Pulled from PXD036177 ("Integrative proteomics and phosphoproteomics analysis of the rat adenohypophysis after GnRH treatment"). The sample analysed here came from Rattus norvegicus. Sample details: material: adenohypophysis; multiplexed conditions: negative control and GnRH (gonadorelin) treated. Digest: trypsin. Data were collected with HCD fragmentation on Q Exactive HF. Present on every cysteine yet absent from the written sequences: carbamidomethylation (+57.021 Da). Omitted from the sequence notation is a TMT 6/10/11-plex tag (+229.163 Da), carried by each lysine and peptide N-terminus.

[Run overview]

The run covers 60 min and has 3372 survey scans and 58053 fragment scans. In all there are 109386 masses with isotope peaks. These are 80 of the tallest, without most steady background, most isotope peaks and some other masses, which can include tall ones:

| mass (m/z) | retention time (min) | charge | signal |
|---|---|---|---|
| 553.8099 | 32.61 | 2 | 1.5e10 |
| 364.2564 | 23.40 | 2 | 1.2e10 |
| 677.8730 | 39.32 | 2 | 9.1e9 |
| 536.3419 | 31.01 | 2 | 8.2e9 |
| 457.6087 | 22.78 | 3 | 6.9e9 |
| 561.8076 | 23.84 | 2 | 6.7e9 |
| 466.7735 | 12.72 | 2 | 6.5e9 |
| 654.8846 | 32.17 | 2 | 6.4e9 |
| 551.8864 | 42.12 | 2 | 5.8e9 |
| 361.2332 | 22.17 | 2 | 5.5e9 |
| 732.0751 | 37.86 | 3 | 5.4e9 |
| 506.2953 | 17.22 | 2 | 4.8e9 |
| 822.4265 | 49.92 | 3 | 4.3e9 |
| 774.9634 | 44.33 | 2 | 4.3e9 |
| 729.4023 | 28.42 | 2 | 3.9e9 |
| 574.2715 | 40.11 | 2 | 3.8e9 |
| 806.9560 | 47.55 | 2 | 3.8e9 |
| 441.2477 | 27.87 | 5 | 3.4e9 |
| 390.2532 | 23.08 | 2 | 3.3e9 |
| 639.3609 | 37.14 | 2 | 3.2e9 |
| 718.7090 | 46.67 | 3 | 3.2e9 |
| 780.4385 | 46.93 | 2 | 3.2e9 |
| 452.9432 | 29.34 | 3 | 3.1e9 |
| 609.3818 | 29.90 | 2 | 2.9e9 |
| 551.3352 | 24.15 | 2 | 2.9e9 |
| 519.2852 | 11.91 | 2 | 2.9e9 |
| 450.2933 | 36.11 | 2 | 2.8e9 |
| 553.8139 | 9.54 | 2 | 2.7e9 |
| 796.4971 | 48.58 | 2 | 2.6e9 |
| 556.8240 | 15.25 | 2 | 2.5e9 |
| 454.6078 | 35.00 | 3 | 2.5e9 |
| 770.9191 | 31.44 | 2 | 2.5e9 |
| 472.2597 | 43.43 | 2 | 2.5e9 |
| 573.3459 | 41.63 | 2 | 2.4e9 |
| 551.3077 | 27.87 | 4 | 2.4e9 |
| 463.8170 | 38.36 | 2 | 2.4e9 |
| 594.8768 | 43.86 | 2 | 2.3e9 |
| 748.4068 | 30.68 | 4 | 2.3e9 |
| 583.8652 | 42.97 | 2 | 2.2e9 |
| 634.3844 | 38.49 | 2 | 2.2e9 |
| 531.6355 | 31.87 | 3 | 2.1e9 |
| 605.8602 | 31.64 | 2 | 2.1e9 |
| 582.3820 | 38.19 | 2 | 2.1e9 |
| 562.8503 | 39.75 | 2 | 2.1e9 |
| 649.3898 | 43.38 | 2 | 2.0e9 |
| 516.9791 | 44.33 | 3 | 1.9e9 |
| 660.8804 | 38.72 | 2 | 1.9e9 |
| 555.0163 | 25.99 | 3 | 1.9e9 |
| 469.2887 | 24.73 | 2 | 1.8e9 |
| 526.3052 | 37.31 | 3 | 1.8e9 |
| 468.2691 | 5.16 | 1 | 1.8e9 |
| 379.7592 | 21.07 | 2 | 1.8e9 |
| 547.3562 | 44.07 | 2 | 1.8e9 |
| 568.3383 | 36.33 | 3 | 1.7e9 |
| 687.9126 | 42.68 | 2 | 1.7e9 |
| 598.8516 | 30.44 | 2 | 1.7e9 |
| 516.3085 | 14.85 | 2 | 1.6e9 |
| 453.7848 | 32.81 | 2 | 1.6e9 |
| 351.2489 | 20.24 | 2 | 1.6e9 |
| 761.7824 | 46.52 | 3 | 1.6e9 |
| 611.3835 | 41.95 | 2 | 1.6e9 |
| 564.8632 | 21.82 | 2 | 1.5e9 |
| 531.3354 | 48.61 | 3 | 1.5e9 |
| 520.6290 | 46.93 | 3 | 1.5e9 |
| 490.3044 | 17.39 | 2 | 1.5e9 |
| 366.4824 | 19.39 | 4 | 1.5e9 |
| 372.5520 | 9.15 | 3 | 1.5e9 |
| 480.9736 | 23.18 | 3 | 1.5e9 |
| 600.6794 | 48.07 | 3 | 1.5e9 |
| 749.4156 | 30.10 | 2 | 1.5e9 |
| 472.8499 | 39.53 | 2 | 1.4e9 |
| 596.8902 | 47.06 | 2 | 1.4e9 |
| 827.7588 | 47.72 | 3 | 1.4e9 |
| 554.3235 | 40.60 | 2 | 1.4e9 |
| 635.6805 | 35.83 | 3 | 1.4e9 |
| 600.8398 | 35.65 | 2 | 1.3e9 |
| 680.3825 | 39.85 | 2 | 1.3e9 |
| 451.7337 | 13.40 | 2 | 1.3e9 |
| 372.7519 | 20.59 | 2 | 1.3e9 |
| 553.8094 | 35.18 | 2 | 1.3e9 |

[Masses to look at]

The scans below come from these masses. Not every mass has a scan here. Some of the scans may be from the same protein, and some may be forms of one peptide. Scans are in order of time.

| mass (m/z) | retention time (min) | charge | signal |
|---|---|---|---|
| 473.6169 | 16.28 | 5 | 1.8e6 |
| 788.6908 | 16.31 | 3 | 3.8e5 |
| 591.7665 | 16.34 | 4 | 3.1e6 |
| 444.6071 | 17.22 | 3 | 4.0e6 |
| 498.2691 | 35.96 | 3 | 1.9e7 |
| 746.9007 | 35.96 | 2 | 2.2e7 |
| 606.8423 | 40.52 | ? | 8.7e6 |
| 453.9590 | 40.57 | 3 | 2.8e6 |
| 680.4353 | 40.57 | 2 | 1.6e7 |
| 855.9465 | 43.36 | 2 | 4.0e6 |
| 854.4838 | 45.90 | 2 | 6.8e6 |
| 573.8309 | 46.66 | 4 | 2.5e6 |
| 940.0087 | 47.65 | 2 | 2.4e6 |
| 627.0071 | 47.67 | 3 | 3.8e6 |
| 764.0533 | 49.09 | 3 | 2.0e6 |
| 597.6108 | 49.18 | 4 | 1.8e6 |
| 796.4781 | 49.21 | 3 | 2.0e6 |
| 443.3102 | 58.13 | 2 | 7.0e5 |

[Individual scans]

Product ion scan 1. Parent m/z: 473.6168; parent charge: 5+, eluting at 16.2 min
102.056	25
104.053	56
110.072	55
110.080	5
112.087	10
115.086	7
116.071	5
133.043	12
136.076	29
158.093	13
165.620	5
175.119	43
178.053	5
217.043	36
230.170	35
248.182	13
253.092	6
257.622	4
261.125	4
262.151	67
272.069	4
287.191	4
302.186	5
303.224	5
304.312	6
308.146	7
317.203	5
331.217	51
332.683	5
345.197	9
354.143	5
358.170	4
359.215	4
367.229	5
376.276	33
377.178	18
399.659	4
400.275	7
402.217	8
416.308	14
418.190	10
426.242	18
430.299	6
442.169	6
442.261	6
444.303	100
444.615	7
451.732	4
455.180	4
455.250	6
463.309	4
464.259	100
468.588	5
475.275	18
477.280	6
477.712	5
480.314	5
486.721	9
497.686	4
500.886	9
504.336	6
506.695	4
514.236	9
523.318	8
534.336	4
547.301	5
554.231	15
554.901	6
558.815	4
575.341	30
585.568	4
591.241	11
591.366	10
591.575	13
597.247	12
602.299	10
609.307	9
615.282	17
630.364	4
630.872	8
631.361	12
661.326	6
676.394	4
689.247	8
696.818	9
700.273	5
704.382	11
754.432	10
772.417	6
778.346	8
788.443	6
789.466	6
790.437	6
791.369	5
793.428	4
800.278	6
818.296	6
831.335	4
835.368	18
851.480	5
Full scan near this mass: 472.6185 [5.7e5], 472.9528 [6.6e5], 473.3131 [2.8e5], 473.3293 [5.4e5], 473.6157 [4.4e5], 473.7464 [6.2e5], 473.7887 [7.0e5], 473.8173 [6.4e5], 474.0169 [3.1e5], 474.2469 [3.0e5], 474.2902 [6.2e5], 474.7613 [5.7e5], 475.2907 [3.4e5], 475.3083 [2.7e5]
Peaks accounted for: 175.12 [y1+], 262.15 [y2+], 377.18 [y3+], 514.24 [y4+], 257.62 [y4++], 615.28 [y5+], 308.15 [y5++], 778.35 [y6+], 835.37 [y7+], 418.19 [y7++], 486.72 [y8++], 500.89 [y12+++], 554.23 [y13+++], 597.25 [y14+++], 331.22 [b1+], 444.30 [b2+], 575.34 [b3+], 704.38 [b4+], 696.82 [b9++], 158.09 [y1-NH3+], 477.71 [y8-H2O++], 303.22 [a1+], 416.31 [a2+], 676.39 [a4+], 253.09 [int(DH)], 354.14 [int(THD)], 102.06 [imm(E)], 104.05 [imm(M)], 110.07 [imm(H)], 112.09 [imm(R-NH3)], 133.04 [imm(C(cam))], 136.08 [imm(Y)], 230.17 [intact tag]
Sequence: TLMECCRPDHGYTHDSR (confidence 99%)

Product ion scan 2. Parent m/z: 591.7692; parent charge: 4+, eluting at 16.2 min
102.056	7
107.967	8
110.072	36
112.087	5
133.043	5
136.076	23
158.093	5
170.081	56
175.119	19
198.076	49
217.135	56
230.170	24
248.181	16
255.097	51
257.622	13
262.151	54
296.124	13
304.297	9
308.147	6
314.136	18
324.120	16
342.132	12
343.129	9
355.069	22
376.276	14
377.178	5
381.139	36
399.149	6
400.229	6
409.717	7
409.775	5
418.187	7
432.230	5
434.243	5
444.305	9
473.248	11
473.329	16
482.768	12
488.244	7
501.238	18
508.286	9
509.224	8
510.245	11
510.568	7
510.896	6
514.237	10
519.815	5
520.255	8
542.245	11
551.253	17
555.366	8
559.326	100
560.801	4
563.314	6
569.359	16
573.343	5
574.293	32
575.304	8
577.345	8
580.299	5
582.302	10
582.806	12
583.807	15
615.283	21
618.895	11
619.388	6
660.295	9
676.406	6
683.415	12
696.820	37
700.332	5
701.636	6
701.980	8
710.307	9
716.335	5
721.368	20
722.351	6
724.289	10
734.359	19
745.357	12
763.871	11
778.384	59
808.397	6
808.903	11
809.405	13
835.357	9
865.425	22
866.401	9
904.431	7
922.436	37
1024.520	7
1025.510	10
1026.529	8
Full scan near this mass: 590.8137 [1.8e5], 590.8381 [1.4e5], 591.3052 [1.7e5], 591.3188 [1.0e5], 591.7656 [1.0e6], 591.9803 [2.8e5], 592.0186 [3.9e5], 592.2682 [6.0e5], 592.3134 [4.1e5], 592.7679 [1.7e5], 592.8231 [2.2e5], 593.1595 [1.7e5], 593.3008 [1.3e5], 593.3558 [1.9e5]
The same neutral mass as scan 1, at another charge and at about the same time. Shared peaks include that scan's y2+, y3+, y4+, y4++, y5+, y5++, y7+ and y7++.
Peaks accounted for: 175.12 [y1+], 262.15 [y2+], 377.18 [y3+], 514.24 [y4+], 257.62 [y4++], 615.28 [y5+], 308.15 [y5++], 835.36 [y7+], 418.19 [y7++], 444.31 [b2+], 696.82 [b9++], 510.57 [b10+++], 701.64 [b15+++], 158.09 [y1-NH3+], 866.40 [b12-H2O++], 102.06 [imm(E)], 110.07 [imm(H)], 112.09 [imm(R-NH3)], 133.04 [imm(C(cam))], 136.08 [imm(Y)], 230.17 [intact tag]
Sequence: TLMECCRPDHGYTHDSR (confidence 99%)

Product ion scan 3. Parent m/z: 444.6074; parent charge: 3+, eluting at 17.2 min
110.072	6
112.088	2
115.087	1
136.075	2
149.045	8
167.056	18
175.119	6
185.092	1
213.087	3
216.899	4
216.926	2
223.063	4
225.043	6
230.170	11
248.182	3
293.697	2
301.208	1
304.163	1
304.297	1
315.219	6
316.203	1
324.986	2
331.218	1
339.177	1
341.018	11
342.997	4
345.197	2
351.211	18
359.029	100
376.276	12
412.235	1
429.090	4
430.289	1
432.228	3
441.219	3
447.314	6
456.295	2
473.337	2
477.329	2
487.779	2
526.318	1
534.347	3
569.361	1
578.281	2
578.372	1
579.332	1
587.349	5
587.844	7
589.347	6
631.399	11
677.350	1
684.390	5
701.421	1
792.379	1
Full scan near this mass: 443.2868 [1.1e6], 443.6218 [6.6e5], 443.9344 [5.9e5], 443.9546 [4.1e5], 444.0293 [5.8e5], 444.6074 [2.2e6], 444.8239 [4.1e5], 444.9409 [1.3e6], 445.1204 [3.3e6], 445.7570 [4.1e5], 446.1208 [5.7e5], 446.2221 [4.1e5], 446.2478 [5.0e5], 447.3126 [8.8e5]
Peaks accounted for: 376.28 [y1+], 447.31 [y2+], 534.35 [y3+], 631.40 [y4+], 316.20 [y4++], 430.29 [b2+], 293.70 [b3++], 701.42 [b4+], 351.21 [b4++], 569.36 [b3-NH3+], 684.39 [b4-NH3+], 112.09 [imm(R-NH3)], 230.17 [intact tag]
Sequence: SLRDPSAK (confidence 99%)

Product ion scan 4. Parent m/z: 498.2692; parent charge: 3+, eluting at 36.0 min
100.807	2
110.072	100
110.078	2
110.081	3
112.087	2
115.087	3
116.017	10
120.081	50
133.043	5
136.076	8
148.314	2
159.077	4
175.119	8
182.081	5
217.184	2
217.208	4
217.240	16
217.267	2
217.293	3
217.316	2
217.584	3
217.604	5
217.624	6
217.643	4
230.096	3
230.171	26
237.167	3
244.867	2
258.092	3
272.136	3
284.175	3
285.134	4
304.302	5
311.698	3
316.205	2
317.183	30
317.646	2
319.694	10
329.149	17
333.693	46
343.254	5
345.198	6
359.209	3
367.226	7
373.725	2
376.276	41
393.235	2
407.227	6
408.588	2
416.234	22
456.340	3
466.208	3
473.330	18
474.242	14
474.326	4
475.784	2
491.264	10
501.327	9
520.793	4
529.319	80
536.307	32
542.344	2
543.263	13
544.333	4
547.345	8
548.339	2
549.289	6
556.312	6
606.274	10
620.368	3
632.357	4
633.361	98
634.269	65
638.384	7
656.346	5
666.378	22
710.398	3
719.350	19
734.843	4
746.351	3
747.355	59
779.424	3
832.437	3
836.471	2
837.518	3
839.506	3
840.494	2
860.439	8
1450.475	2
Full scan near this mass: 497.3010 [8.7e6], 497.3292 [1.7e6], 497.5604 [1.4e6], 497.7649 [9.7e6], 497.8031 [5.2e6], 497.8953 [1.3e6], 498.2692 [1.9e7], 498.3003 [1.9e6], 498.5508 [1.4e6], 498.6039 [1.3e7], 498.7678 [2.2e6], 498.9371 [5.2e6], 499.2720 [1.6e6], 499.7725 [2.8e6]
Peaks accounted for: 376.28 [y1+], 536.31 [y2+], 633.36 [y3+], 317.18 [y3++], 373.73 [y4++], 345.20 [b1+], 474.24 [b2+], 634.27 [b3+], 747.36 [b4+], 860.44 [b5+], 606.27 [a3+], 133.04 [imm(C(cam))], 230.17 [intact tag]
Sequence: DECLLPCK (confidence 99%)

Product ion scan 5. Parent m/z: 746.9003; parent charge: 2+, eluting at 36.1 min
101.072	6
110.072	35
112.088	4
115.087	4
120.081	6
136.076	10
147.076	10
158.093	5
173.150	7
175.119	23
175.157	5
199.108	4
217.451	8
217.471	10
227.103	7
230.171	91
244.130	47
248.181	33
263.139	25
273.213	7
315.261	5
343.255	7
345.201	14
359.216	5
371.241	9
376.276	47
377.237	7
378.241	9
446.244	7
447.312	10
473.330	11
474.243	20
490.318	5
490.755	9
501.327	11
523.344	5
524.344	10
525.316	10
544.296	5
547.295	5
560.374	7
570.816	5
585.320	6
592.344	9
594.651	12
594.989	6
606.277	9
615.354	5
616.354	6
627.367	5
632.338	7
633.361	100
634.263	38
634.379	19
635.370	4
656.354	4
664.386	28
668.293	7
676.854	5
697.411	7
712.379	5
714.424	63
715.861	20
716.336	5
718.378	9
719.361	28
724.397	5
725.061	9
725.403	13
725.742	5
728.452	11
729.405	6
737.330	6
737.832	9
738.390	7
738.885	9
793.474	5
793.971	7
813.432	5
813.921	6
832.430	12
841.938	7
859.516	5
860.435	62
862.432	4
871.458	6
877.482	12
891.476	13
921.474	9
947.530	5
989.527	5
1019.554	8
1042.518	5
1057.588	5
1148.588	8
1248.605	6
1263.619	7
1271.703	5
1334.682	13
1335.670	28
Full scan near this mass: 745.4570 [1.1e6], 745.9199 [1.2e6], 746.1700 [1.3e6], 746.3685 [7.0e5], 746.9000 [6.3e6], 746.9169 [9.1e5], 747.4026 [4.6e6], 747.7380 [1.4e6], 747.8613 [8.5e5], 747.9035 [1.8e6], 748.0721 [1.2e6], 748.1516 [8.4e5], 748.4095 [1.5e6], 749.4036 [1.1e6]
The same neutral mass as scan 4, at another charge and at about the same time. Recurring here: that scan's b1+, b2+, b3+, b5+, y1+ and y3+.
Peaks accounted for: 376.28 [y1+], 633.36 [y3+], 859.52 [y5+], 1019.55 [y6+], 1148.59 [y7+], 345.20 [b1+], 474.24 [b2+], 634.26 [b3+], 860.44 [b5+], 729.41 [y4-NH3+], 446.24 [a2+], 606.28 [a3+], 738.39 [precursor-NH3++], 230.17 [intact tag], 738.89 [precursor-NH3++ isotope]
Sequence: DECLLPCK (confidence 90%)

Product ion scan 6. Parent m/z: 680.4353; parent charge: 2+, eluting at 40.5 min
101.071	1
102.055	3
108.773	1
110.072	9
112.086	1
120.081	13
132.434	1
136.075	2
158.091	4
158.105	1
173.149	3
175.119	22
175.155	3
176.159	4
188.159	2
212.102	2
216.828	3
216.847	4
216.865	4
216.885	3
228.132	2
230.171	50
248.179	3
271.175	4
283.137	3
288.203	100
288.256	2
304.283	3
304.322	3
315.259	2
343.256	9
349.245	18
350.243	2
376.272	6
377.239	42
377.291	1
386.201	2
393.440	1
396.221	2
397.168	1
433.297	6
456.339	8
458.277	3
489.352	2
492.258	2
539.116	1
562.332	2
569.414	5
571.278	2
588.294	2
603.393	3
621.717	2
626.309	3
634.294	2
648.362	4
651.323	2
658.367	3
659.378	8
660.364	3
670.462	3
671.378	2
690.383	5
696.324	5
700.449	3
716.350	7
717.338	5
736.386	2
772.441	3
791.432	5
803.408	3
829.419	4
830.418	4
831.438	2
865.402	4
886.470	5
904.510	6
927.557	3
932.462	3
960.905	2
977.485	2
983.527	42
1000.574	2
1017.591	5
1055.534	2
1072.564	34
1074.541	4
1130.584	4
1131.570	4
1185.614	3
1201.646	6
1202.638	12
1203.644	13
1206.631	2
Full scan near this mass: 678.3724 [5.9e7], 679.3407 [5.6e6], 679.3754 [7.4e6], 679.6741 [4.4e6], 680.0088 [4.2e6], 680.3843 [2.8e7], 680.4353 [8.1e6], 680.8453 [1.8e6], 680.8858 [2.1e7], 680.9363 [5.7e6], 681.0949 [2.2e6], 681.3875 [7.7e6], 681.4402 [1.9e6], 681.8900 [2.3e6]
Peaks accounted for: 376.27 [y1+], 433.30 [y2+], 562.33 [y3+], 690.38 [y5+], 791.43 [y6+], 396.22 [y6++], 904.51 [y7+], 1017.59 [y8+], 343.26 [b1+], 456.34 [b2+], 569.41 [b3+], 670.46 [b4+], 927.56 [b7+], 1000.57 [y8-NH3+], 315.26 [a1+], 102.06 [imm(E)]
Sequence: LILTGAEGK (confidence 90%)

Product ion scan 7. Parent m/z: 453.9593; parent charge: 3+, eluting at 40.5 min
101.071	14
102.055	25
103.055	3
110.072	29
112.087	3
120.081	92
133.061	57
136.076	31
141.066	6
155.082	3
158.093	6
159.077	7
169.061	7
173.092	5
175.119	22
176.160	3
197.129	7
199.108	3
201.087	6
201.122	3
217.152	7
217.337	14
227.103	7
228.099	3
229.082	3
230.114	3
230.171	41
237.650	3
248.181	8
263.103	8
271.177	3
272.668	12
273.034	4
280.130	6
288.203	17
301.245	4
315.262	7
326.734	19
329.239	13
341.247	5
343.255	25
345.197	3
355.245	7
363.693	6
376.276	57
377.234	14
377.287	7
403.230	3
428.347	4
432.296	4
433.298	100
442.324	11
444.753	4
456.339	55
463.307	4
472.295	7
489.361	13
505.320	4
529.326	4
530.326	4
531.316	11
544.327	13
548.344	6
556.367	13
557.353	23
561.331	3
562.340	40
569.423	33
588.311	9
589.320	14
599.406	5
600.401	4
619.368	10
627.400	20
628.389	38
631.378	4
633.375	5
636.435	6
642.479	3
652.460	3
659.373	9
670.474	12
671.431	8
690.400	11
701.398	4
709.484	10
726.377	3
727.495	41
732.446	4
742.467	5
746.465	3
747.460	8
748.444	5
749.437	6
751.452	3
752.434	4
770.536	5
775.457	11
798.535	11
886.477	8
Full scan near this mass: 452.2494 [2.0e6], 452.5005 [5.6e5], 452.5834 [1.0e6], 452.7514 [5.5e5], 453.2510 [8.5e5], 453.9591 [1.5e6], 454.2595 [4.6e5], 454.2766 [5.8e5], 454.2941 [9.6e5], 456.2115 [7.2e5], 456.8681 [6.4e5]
The same neutral mass as scan 6, in a different charge state and at about the same time. Shared peaks include that scan's b1+, b2+, b3+, b4+, y1+, y2+ and y3+.
Peaks accounted for: 376.28 [y1+], 433.30 [y2+], 217.15 [y2++], 562.34 [y3+], 633.38 [y4+], 690.40 [y5+], 343.26 [b1+], 456.34 [b2+], 569.42 [b3+], 670.47 [b4+], 727.50 [b5+], 798.54 [b6+], 544.33 [y3-H2O+], 272.67 [y3-H2O++], 652.46 [b4-H2O+], 709.48 [b5-H2O+], 315.26 [a1+], 428.35 [a2+], 642.48 [a4+], 770.54 [a6+], 230.11 [int(TGA)], 102.06 [imm(E)], 230.17 [intact tag]
Sequence: LILTGAEGK (confidence 99%)

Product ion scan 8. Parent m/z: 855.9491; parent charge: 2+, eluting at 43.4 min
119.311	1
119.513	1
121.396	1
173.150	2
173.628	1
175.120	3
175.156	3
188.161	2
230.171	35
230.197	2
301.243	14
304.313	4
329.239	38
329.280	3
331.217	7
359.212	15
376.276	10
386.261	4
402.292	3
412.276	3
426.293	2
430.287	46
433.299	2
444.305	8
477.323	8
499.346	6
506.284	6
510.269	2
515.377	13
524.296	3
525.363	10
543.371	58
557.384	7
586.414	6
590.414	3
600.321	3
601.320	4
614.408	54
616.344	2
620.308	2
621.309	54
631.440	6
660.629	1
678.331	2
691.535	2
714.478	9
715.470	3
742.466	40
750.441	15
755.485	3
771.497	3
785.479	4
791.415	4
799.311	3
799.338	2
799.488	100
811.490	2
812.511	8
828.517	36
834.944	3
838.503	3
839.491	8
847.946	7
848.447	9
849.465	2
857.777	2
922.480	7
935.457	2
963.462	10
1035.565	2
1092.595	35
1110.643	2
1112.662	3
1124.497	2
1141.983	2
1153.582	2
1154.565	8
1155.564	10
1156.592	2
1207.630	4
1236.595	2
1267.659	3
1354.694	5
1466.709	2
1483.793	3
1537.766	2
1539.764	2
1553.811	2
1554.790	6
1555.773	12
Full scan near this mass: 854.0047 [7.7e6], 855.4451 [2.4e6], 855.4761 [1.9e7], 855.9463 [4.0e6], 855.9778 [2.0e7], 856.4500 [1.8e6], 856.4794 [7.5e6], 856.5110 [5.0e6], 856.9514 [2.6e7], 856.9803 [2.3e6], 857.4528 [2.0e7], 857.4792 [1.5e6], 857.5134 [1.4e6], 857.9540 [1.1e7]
Peaks accounted for: nothing assigned
Sequence: no confident match

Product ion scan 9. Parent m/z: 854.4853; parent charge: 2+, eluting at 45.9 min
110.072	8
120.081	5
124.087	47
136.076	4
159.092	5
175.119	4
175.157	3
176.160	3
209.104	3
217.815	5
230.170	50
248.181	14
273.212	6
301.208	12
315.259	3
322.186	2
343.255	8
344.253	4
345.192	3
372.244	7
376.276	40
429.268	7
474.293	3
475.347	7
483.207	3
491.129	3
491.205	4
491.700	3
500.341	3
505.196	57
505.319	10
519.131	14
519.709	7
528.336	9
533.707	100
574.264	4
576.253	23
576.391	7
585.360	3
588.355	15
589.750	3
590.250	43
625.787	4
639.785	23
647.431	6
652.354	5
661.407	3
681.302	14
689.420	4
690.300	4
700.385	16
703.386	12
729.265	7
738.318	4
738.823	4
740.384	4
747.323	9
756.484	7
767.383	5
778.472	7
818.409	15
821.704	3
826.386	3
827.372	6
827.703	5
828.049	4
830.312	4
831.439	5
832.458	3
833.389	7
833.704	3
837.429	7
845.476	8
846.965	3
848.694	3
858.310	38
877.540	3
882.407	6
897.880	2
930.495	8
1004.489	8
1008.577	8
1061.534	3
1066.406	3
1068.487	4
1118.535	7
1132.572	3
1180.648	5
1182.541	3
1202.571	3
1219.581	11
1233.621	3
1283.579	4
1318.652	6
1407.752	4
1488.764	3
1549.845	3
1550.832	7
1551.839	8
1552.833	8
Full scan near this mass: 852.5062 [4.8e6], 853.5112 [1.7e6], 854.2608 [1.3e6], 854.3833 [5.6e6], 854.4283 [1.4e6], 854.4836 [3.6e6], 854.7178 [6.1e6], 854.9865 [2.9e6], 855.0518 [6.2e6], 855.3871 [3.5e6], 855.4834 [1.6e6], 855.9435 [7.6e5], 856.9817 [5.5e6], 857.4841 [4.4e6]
Peaks accounted for: 376.28 [y1+], 475.35 [y2+], 576.39 [y3+], 647.43 [y4+], 778.47 [y5+], 877.54 [y6+], 1008.58 [y7+], 1407.75 [y12+], 301.21 [b1+], 372.24 [b2+], 429.27 [b3+], 528.34 [b4+], 585.36 [b5+], 700.39 [b6+], 930.50 [b8+], 1061.53 [b9+], 1132.57 [b10+], 1233.62 [b11+], 273.21 [a1+], 344.25 [a2+], 500.34 [a4+], 845.48 [precursor-H2O++], 230.17 [intact tag]
Sequence: AAGVGDMVMATVK (confidence 99%)

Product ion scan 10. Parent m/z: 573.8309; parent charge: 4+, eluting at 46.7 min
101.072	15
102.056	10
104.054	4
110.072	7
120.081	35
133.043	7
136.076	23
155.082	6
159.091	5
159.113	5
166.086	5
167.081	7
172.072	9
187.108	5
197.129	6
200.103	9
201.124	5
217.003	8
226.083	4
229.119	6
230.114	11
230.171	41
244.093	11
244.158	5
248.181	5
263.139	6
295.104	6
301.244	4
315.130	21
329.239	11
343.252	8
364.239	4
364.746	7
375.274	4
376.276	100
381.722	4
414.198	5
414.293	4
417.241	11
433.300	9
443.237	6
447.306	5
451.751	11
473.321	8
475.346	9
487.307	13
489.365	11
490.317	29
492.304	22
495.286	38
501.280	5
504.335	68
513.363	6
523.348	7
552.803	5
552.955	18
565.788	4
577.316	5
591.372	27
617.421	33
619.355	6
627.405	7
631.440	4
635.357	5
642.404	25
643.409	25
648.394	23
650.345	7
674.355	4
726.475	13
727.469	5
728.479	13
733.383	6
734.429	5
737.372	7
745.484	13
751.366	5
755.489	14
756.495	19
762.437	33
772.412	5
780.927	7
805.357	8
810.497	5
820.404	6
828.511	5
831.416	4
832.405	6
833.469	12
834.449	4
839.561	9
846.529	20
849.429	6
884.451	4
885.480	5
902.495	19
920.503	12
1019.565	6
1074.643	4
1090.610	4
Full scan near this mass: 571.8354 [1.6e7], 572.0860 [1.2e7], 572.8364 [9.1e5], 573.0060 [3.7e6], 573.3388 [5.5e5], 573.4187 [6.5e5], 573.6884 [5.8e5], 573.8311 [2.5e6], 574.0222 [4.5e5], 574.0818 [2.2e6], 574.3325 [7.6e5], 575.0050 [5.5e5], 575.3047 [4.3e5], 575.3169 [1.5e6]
Peaks accounted for: 376.28 [y1+], 504.34 [y2+], 617.42 [y3+], 745.48 [y4+], 846.53 [y5+], 1074.64 [y7+], 329.24 [b1+], 492.30 [b2+], 591.37 [b3+], 648.39 [b4+], 762.44 [b5+], 833.47 [b6+], 920.50 [b7+], 1019.57 [b8+], 1090.61 [b9+], 487.31 [y2-NH3+], 244.16 [y2-NH3++], 727.47 [y4-H2O+], 828.51 [y5-H2O+], 902.50 [b7-H2O+], 301.24 [a1+], 315.13 [int(AQD)], 414.20 [int(VAQD)], 101.07 [imm(Q)], 136.08 [imm(Y)], 230.17 [intact tag]
Sequence: VYVGNASVAQDITQLQK (confidence 99%)

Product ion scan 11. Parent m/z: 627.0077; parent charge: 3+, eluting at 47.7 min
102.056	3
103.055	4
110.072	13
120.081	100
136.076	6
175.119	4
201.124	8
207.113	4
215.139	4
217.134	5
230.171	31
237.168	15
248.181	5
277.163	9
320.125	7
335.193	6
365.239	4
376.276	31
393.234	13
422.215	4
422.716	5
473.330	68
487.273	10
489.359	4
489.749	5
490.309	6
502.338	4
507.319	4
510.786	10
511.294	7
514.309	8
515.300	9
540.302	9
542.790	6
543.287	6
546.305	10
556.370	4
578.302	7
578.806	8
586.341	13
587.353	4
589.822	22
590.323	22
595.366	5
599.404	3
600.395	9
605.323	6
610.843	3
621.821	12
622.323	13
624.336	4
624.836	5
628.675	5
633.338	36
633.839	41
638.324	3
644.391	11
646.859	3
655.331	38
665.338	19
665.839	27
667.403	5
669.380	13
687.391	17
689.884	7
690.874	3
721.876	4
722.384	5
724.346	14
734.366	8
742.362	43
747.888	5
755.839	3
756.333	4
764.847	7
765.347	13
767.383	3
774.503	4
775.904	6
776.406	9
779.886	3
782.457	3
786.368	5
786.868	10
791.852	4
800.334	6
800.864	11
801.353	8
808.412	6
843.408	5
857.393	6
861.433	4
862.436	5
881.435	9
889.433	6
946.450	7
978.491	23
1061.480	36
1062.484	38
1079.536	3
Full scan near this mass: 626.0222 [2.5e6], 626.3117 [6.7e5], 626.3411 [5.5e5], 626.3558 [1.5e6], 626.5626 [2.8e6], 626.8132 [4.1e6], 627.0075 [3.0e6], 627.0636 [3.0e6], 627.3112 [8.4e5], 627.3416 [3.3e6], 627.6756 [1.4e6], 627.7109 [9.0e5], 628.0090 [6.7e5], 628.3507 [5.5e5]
Peaks accounted for: 175.12 [y1+], 605.32 [y5+], 734.37 [y6+], 881.44 [y7+], 978.49 [y8+], 489.75 [y8++], 1079.54 [y9+], 487.27 [b3+], 586.34 [b4+], 687.39 [b5+], 638.32 [y11-H2O++], 669.38 [b5-H2O+], 782.46 [b6-H2O+], 102.06 [imm(E)], 120.08 [imm(F)], 230.17 [intact tag]
Sequence: DAAVTLTPFEDTLTR (confidence 99%)

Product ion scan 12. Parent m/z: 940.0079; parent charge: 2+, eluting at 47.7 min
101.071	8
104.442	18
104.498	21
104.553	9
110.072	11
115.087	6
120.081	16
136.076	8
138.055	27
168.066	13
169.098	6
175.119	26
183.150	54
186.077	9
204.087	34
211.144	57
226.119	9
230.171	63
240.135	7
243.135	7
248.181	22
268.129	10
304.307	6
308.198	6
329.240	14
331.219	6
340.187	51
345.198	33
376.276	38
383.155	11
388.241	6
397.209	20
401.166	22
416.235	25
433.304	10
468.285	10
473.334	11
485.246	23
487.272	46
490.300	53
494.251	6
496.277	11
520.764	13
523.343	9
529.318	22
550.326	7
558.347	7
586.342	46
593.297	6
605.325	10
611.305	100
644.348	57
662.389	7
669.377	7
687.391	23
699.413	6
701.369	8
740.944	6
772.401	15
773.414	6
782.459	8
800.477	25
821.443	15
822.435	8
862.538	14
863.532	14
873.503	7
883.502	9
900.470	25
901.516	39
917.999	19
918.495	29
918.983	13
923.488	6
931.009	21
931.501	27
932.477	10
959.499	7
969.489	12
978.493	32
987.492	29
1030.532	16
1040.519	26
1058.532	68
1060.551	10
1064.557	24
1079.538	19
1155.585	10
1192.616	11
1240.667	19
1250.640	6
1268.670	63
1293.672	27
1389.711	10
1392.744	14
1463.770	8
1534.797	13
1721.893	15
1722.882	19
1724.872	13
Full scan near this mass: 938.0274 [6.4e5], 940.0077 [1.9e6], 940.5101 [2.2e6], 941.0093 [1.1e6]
The same neutral mass as scan 11, at another charge and at about the same time. Shared peaks include that scan's b3+, b4+, b5+, y1+, y5+, y8+ and y9+.
Peaks accounted for: 175.12 [y1+], 490.30 [y4+], 605.33 [y5+], 978.49 [y8+], 1079.54 [y9+], 1192.62 [y10+], 1293.67 [y11+], 1392.74 [y12+], 1463.77 [y13+], 1534.80 [y14+], 345.20 [b1+], 416.24 [b2+], 487.27 [b3+], 586.34 [b4+], 687.39 [b5+], 800.48 [b6+], 901.52 [b7+], 1389.71 [b11+], 669.38 [b5-H2O+], 782.46 [b6-H2O+], 883.50 [b7-H2O+], 388.24 [a2+], 558.35 [a4+], 931.01 [precursor-H2O++], 931.50 [precursor-NH3++], 120.08 [imm(F)], 230.17 [intact tag]
Sequence: DAAVTLTPFEDTLTR (confidence 99%)

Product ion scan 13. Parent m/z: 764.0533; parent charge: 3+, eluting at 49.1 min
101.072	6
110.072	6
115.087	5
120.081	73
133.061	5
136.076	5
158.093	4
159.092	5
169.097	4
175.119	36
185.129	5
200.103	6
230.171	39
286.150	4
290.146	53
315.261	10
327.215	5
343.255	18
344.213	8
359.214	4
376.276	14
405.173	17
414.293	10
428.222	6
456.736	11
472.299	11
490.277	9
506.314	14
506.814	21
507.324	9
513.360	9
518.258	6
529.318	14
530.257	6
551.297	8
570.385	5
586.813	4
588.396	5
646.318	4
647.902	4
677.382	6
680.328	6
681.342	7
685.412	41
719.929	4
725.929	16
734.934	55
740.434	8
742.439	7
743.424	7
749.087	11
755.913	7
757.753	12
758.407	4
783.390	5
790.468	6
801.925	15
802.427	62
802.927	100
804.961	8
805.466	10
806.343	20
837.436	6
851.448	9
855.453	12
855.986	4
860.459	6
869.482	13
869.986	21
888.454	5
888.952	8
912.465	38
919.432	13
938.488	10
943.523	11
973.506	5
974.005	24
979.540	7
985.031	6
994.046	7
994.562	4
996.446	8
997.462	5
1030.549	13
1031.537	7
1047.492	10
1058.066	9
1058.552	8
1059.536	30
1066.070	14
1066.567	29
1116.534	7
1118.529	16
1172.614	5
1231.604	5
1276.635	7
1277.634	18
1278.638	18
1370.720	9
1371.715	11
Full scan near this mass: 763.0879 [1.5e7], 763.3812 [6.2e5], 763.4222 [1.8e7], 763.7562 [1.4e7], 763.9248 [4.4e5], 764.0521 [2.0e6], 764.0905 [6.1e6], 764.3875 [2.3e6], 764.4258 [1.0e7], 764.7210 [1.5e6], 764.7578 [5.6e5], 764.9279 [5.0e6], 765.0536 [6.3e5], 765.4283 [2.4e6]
Peaks accounted for: 175.12 [y1+], 290.15 [y2+], 405.17 [y3+], 518.26 [y4+], 646.32 [y5+], 806.34 [y6+], 919.43 [y7+], 1047.49 [y8+], 1118.53 [y9+], 1231.60 [y10+], 359.21 [b1+], 472.30 [b2+], 529.32 [b3+], 855.45 [b6+], 912.47 [b7+], 1059.54 [b8+], 1172.61 [b9+], 1371.72 [b11+], 158.09 [y1-NH3+], 837.44 [b6-H2O+], 1031.54 [a8+], 101.07 [imm(Q)], 120.08 [imm(F)], 230.17 [intact tag]
Sequence: EIGPNDGFLAQLCQLN[+0.9840]DR (confidence 99%)

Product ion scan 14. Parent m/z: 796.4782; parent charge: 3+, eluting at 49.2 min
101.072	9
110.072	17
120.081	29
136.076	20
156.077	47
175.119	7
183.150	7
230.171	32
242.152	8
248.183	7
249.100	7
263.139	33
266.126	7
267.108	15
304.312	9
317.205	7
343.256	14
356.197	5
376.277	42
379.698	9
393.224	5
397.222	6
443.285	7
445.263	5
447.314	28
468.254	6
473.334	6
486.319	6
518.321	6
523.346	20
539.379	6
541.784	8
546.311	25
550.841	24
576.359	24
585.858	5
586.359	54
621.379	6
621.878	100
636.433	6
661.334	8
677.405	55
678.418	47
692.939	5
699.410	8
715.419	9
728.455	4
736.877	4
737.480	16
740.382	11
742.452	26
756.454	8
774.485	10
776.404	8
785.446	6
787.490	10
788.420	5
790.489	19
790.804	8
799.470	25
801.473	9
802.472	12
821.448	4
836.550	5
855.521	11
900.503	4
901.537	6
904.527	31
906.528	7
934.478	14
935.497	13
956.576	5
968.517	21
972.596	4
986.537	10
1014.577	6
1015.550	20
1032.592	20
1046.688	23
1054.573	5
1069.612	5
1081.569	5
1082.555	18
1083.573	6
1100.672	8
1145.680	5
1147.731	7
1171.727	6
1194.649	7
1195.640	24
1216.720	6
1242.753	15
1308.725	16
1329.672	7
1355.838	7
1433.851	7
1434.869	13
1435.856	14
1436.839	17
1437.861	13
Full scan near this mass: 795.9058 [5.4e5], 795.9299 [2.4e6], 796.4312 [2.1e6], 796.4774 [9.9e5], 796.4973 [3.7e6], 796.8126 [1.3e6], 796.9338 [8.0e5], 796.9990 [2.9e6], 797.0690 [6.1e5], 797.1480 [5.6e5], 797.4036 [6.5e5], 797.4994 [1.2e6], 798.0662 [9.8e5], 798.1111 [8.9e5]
Peaks accounted for: 376.28 [y1+], 447.31 [y2+], 576.36 [y3+], 677.41 [y4+], 790.49 [y5+], 904.53 [y6+], 1032.59 [y7+], 1145.68 [y8+], 1216.72 [y9+], 486.32 [b5++], 1100.67 [b6+], 550.84 [b6++], 1171.73 [b7+], 586.36 [b7++], 1242.75 [b8+], 621.88 [b8++], 1355.84 [b9+], 678.42 [b9++], 742.45 [b10++], 799.47 [b11++], 906.53 [b13++], 1014.58 [y7-H2O+], 790.80 [precursor-NH3+++], 242.15 [int(IQ)], 356.20 [int(IQN)], 101.07 [imm(Q)], 230.17 [intact tag]
Sequence: KAEALEAAIQNLTEAK (confidence 99%)

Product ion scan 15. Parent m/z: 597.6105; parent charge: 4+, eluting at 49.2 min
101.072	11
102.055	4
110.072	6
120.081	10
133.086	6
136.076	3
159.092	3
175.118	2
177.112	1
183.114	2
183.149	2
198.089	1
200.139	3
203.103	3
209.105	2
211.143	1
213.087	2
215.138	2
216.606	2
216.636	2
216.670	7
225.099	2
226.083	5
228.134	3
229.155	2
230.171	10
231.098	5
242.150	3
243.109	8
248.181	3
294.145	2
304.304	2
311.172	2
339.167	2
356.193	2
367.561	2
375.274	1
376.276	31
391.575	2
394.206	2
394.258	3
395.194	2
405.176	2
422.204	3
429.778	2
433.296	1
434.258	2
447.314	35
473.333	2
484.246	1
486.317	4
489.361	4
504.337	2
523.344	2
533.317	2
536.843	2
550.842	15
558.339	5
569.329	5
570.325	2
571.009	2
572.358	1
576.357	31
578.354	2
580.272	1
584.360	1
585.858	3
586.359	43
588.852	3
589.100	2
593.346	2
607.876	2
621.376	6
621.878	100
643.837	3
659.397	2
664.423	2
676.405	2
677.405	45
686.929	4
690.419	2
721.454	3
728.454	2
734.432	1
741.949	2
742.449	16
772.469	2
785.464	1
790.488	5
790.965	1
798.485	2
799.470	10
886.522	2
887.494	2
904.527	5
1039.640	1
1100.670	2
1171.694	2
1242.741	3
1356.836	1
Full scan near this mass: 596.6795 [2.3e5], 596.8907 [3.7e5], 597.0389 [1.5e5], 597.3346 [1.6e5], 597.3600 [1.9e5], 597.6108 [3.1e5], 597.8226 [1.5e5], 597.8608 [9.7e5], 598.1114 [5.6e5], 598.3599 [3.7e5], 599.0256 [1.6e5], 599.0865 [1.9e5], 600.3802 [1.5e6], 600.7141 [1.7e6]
The same neutral mass as scan 14, in a different charge state and at about the same time. Recurring here: that scan's b10++, b11++, y1+, y2+, y3+, y4+, y5+ and y6+.
Peaks accounted for: 376.28 [y1+], 447.31 [y2+], 576.36 [y3+], 677.41 [y4+], 790.49 [y5+], 904.53 [y6+], 394.26 [b3++], 429.78 [b4++], 486.32 [b5++], 1100.67 [b6+], 550.84 [b6++], 586.36 [b7++], 1242.74 [b8+], 621.88 [b8++], 742.45 [b10++], 799.47 [b11++], 659.40 [y4-H2O+], 886.52 [y6-H2O+], 790.97 [b11-NH3++], 593.35 [precursor-NH3++++], 200.14 [int(NL-CO)], 203.10 [int(TE-CO)], 213.09 [int(TE-H2O)], 215.14 [int(LT)], 228.13 [int(NL)], 231.10 [int(TE)], 242.15 [int(IQ)], 243.11 [int(QN)], 356.19 [int(IQN)], 101.07 [imm(Q)], 102.06 [imm(E)], 230.17 [intact tag]
Sequence: KAEALEAAIQNLTEAK (confidence 99%)

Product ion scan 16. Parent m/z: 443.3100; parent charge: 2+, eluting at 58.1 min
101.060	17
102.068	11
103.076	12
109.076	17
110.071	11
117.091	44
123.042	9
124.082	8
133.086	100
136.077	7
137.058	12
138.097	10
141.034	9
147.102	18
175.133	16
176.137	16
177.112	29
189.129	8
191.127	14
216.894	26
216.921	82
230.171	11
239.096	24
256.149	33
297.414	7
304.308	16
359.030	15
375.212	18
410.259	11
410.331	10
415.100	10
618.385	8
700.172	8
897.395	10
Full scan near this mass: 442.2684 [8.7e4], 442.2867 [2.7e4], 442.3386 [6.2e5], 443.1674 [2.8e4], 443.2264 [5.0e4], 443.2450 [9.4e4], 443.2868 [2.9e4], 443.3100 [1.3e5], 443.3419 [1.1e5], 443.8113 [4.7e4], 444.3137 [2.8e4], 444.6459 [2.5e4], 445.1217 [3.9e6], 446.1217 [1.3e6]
Peaks accounted for: nothing assigned
Sequence: no reliable match

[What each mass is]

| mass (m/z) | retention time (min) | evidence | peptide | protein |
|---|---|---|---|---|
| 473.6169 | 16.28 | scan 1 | TLMECCRPDHGYTHDSR | Trip12 |
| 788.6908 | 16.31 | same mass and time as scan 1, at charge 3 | TLMECCRPDHGYTHDSR | Trip12 |
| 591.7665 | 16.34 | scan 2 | TLMECCRPDHGYTHDSR | Trip12 |
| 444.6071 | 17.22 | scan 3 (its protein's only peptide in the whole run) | SLRDPSAK | Wars2 (rests on one peptide) |
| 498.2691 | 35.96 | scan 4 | DECLLPCK | Nploc4 |
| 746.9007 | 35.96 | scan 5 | DECLLPCK | Nploc4 |
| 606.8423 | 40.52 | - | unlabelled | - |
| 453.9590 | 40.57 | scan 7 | LILTGAEGK | Anapc5 |
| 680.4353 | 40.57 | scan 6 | LILTGAEGK | Anapc5 |
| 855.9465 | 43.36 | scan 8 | unlabelled | - |
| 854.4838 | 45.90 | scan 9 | AAGVGDMVMATVK | Rpl23 |
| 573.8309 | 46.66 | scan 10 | VYVGNASVAQDITQLQK | Dusp3 |
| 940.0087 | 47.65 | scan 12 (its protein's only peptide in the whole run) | DAAVTLTPFEDTLTR | Tmem38b (rests on one peptide) |
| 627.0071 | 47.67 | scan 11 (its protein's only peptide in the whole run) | DAAVTLTPFEDTLTR | Tmem38b (rests on one peptide) |
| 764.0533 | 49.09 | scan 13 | EIGPNDGFLAQLCQLN[+0.9840]DR | Dusp3 |
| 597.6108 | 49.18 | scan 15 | KAEALEAAIQNLTEAK | Anapc5 |
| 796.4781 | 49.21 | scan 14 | KAEALEAAIQNLTEAK | Anapc5 |
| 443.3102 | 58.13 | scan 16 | unlabelled | - |

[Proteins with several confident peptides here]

- Scans 6, 7, 14 and 15: 2 peptides of Anaphase-promoting complex subunit 5 (Anapc5, A1L1K3). These scans cover residues 266-274 and 655-670 of its 727 residues.
- Scans 10 and 13: 2 peptides of Dual specificity protein phosphatase (Dusp3, A0ABK0LDS2). These scans cover residues 63-79 and 185-202 of its 212 residues.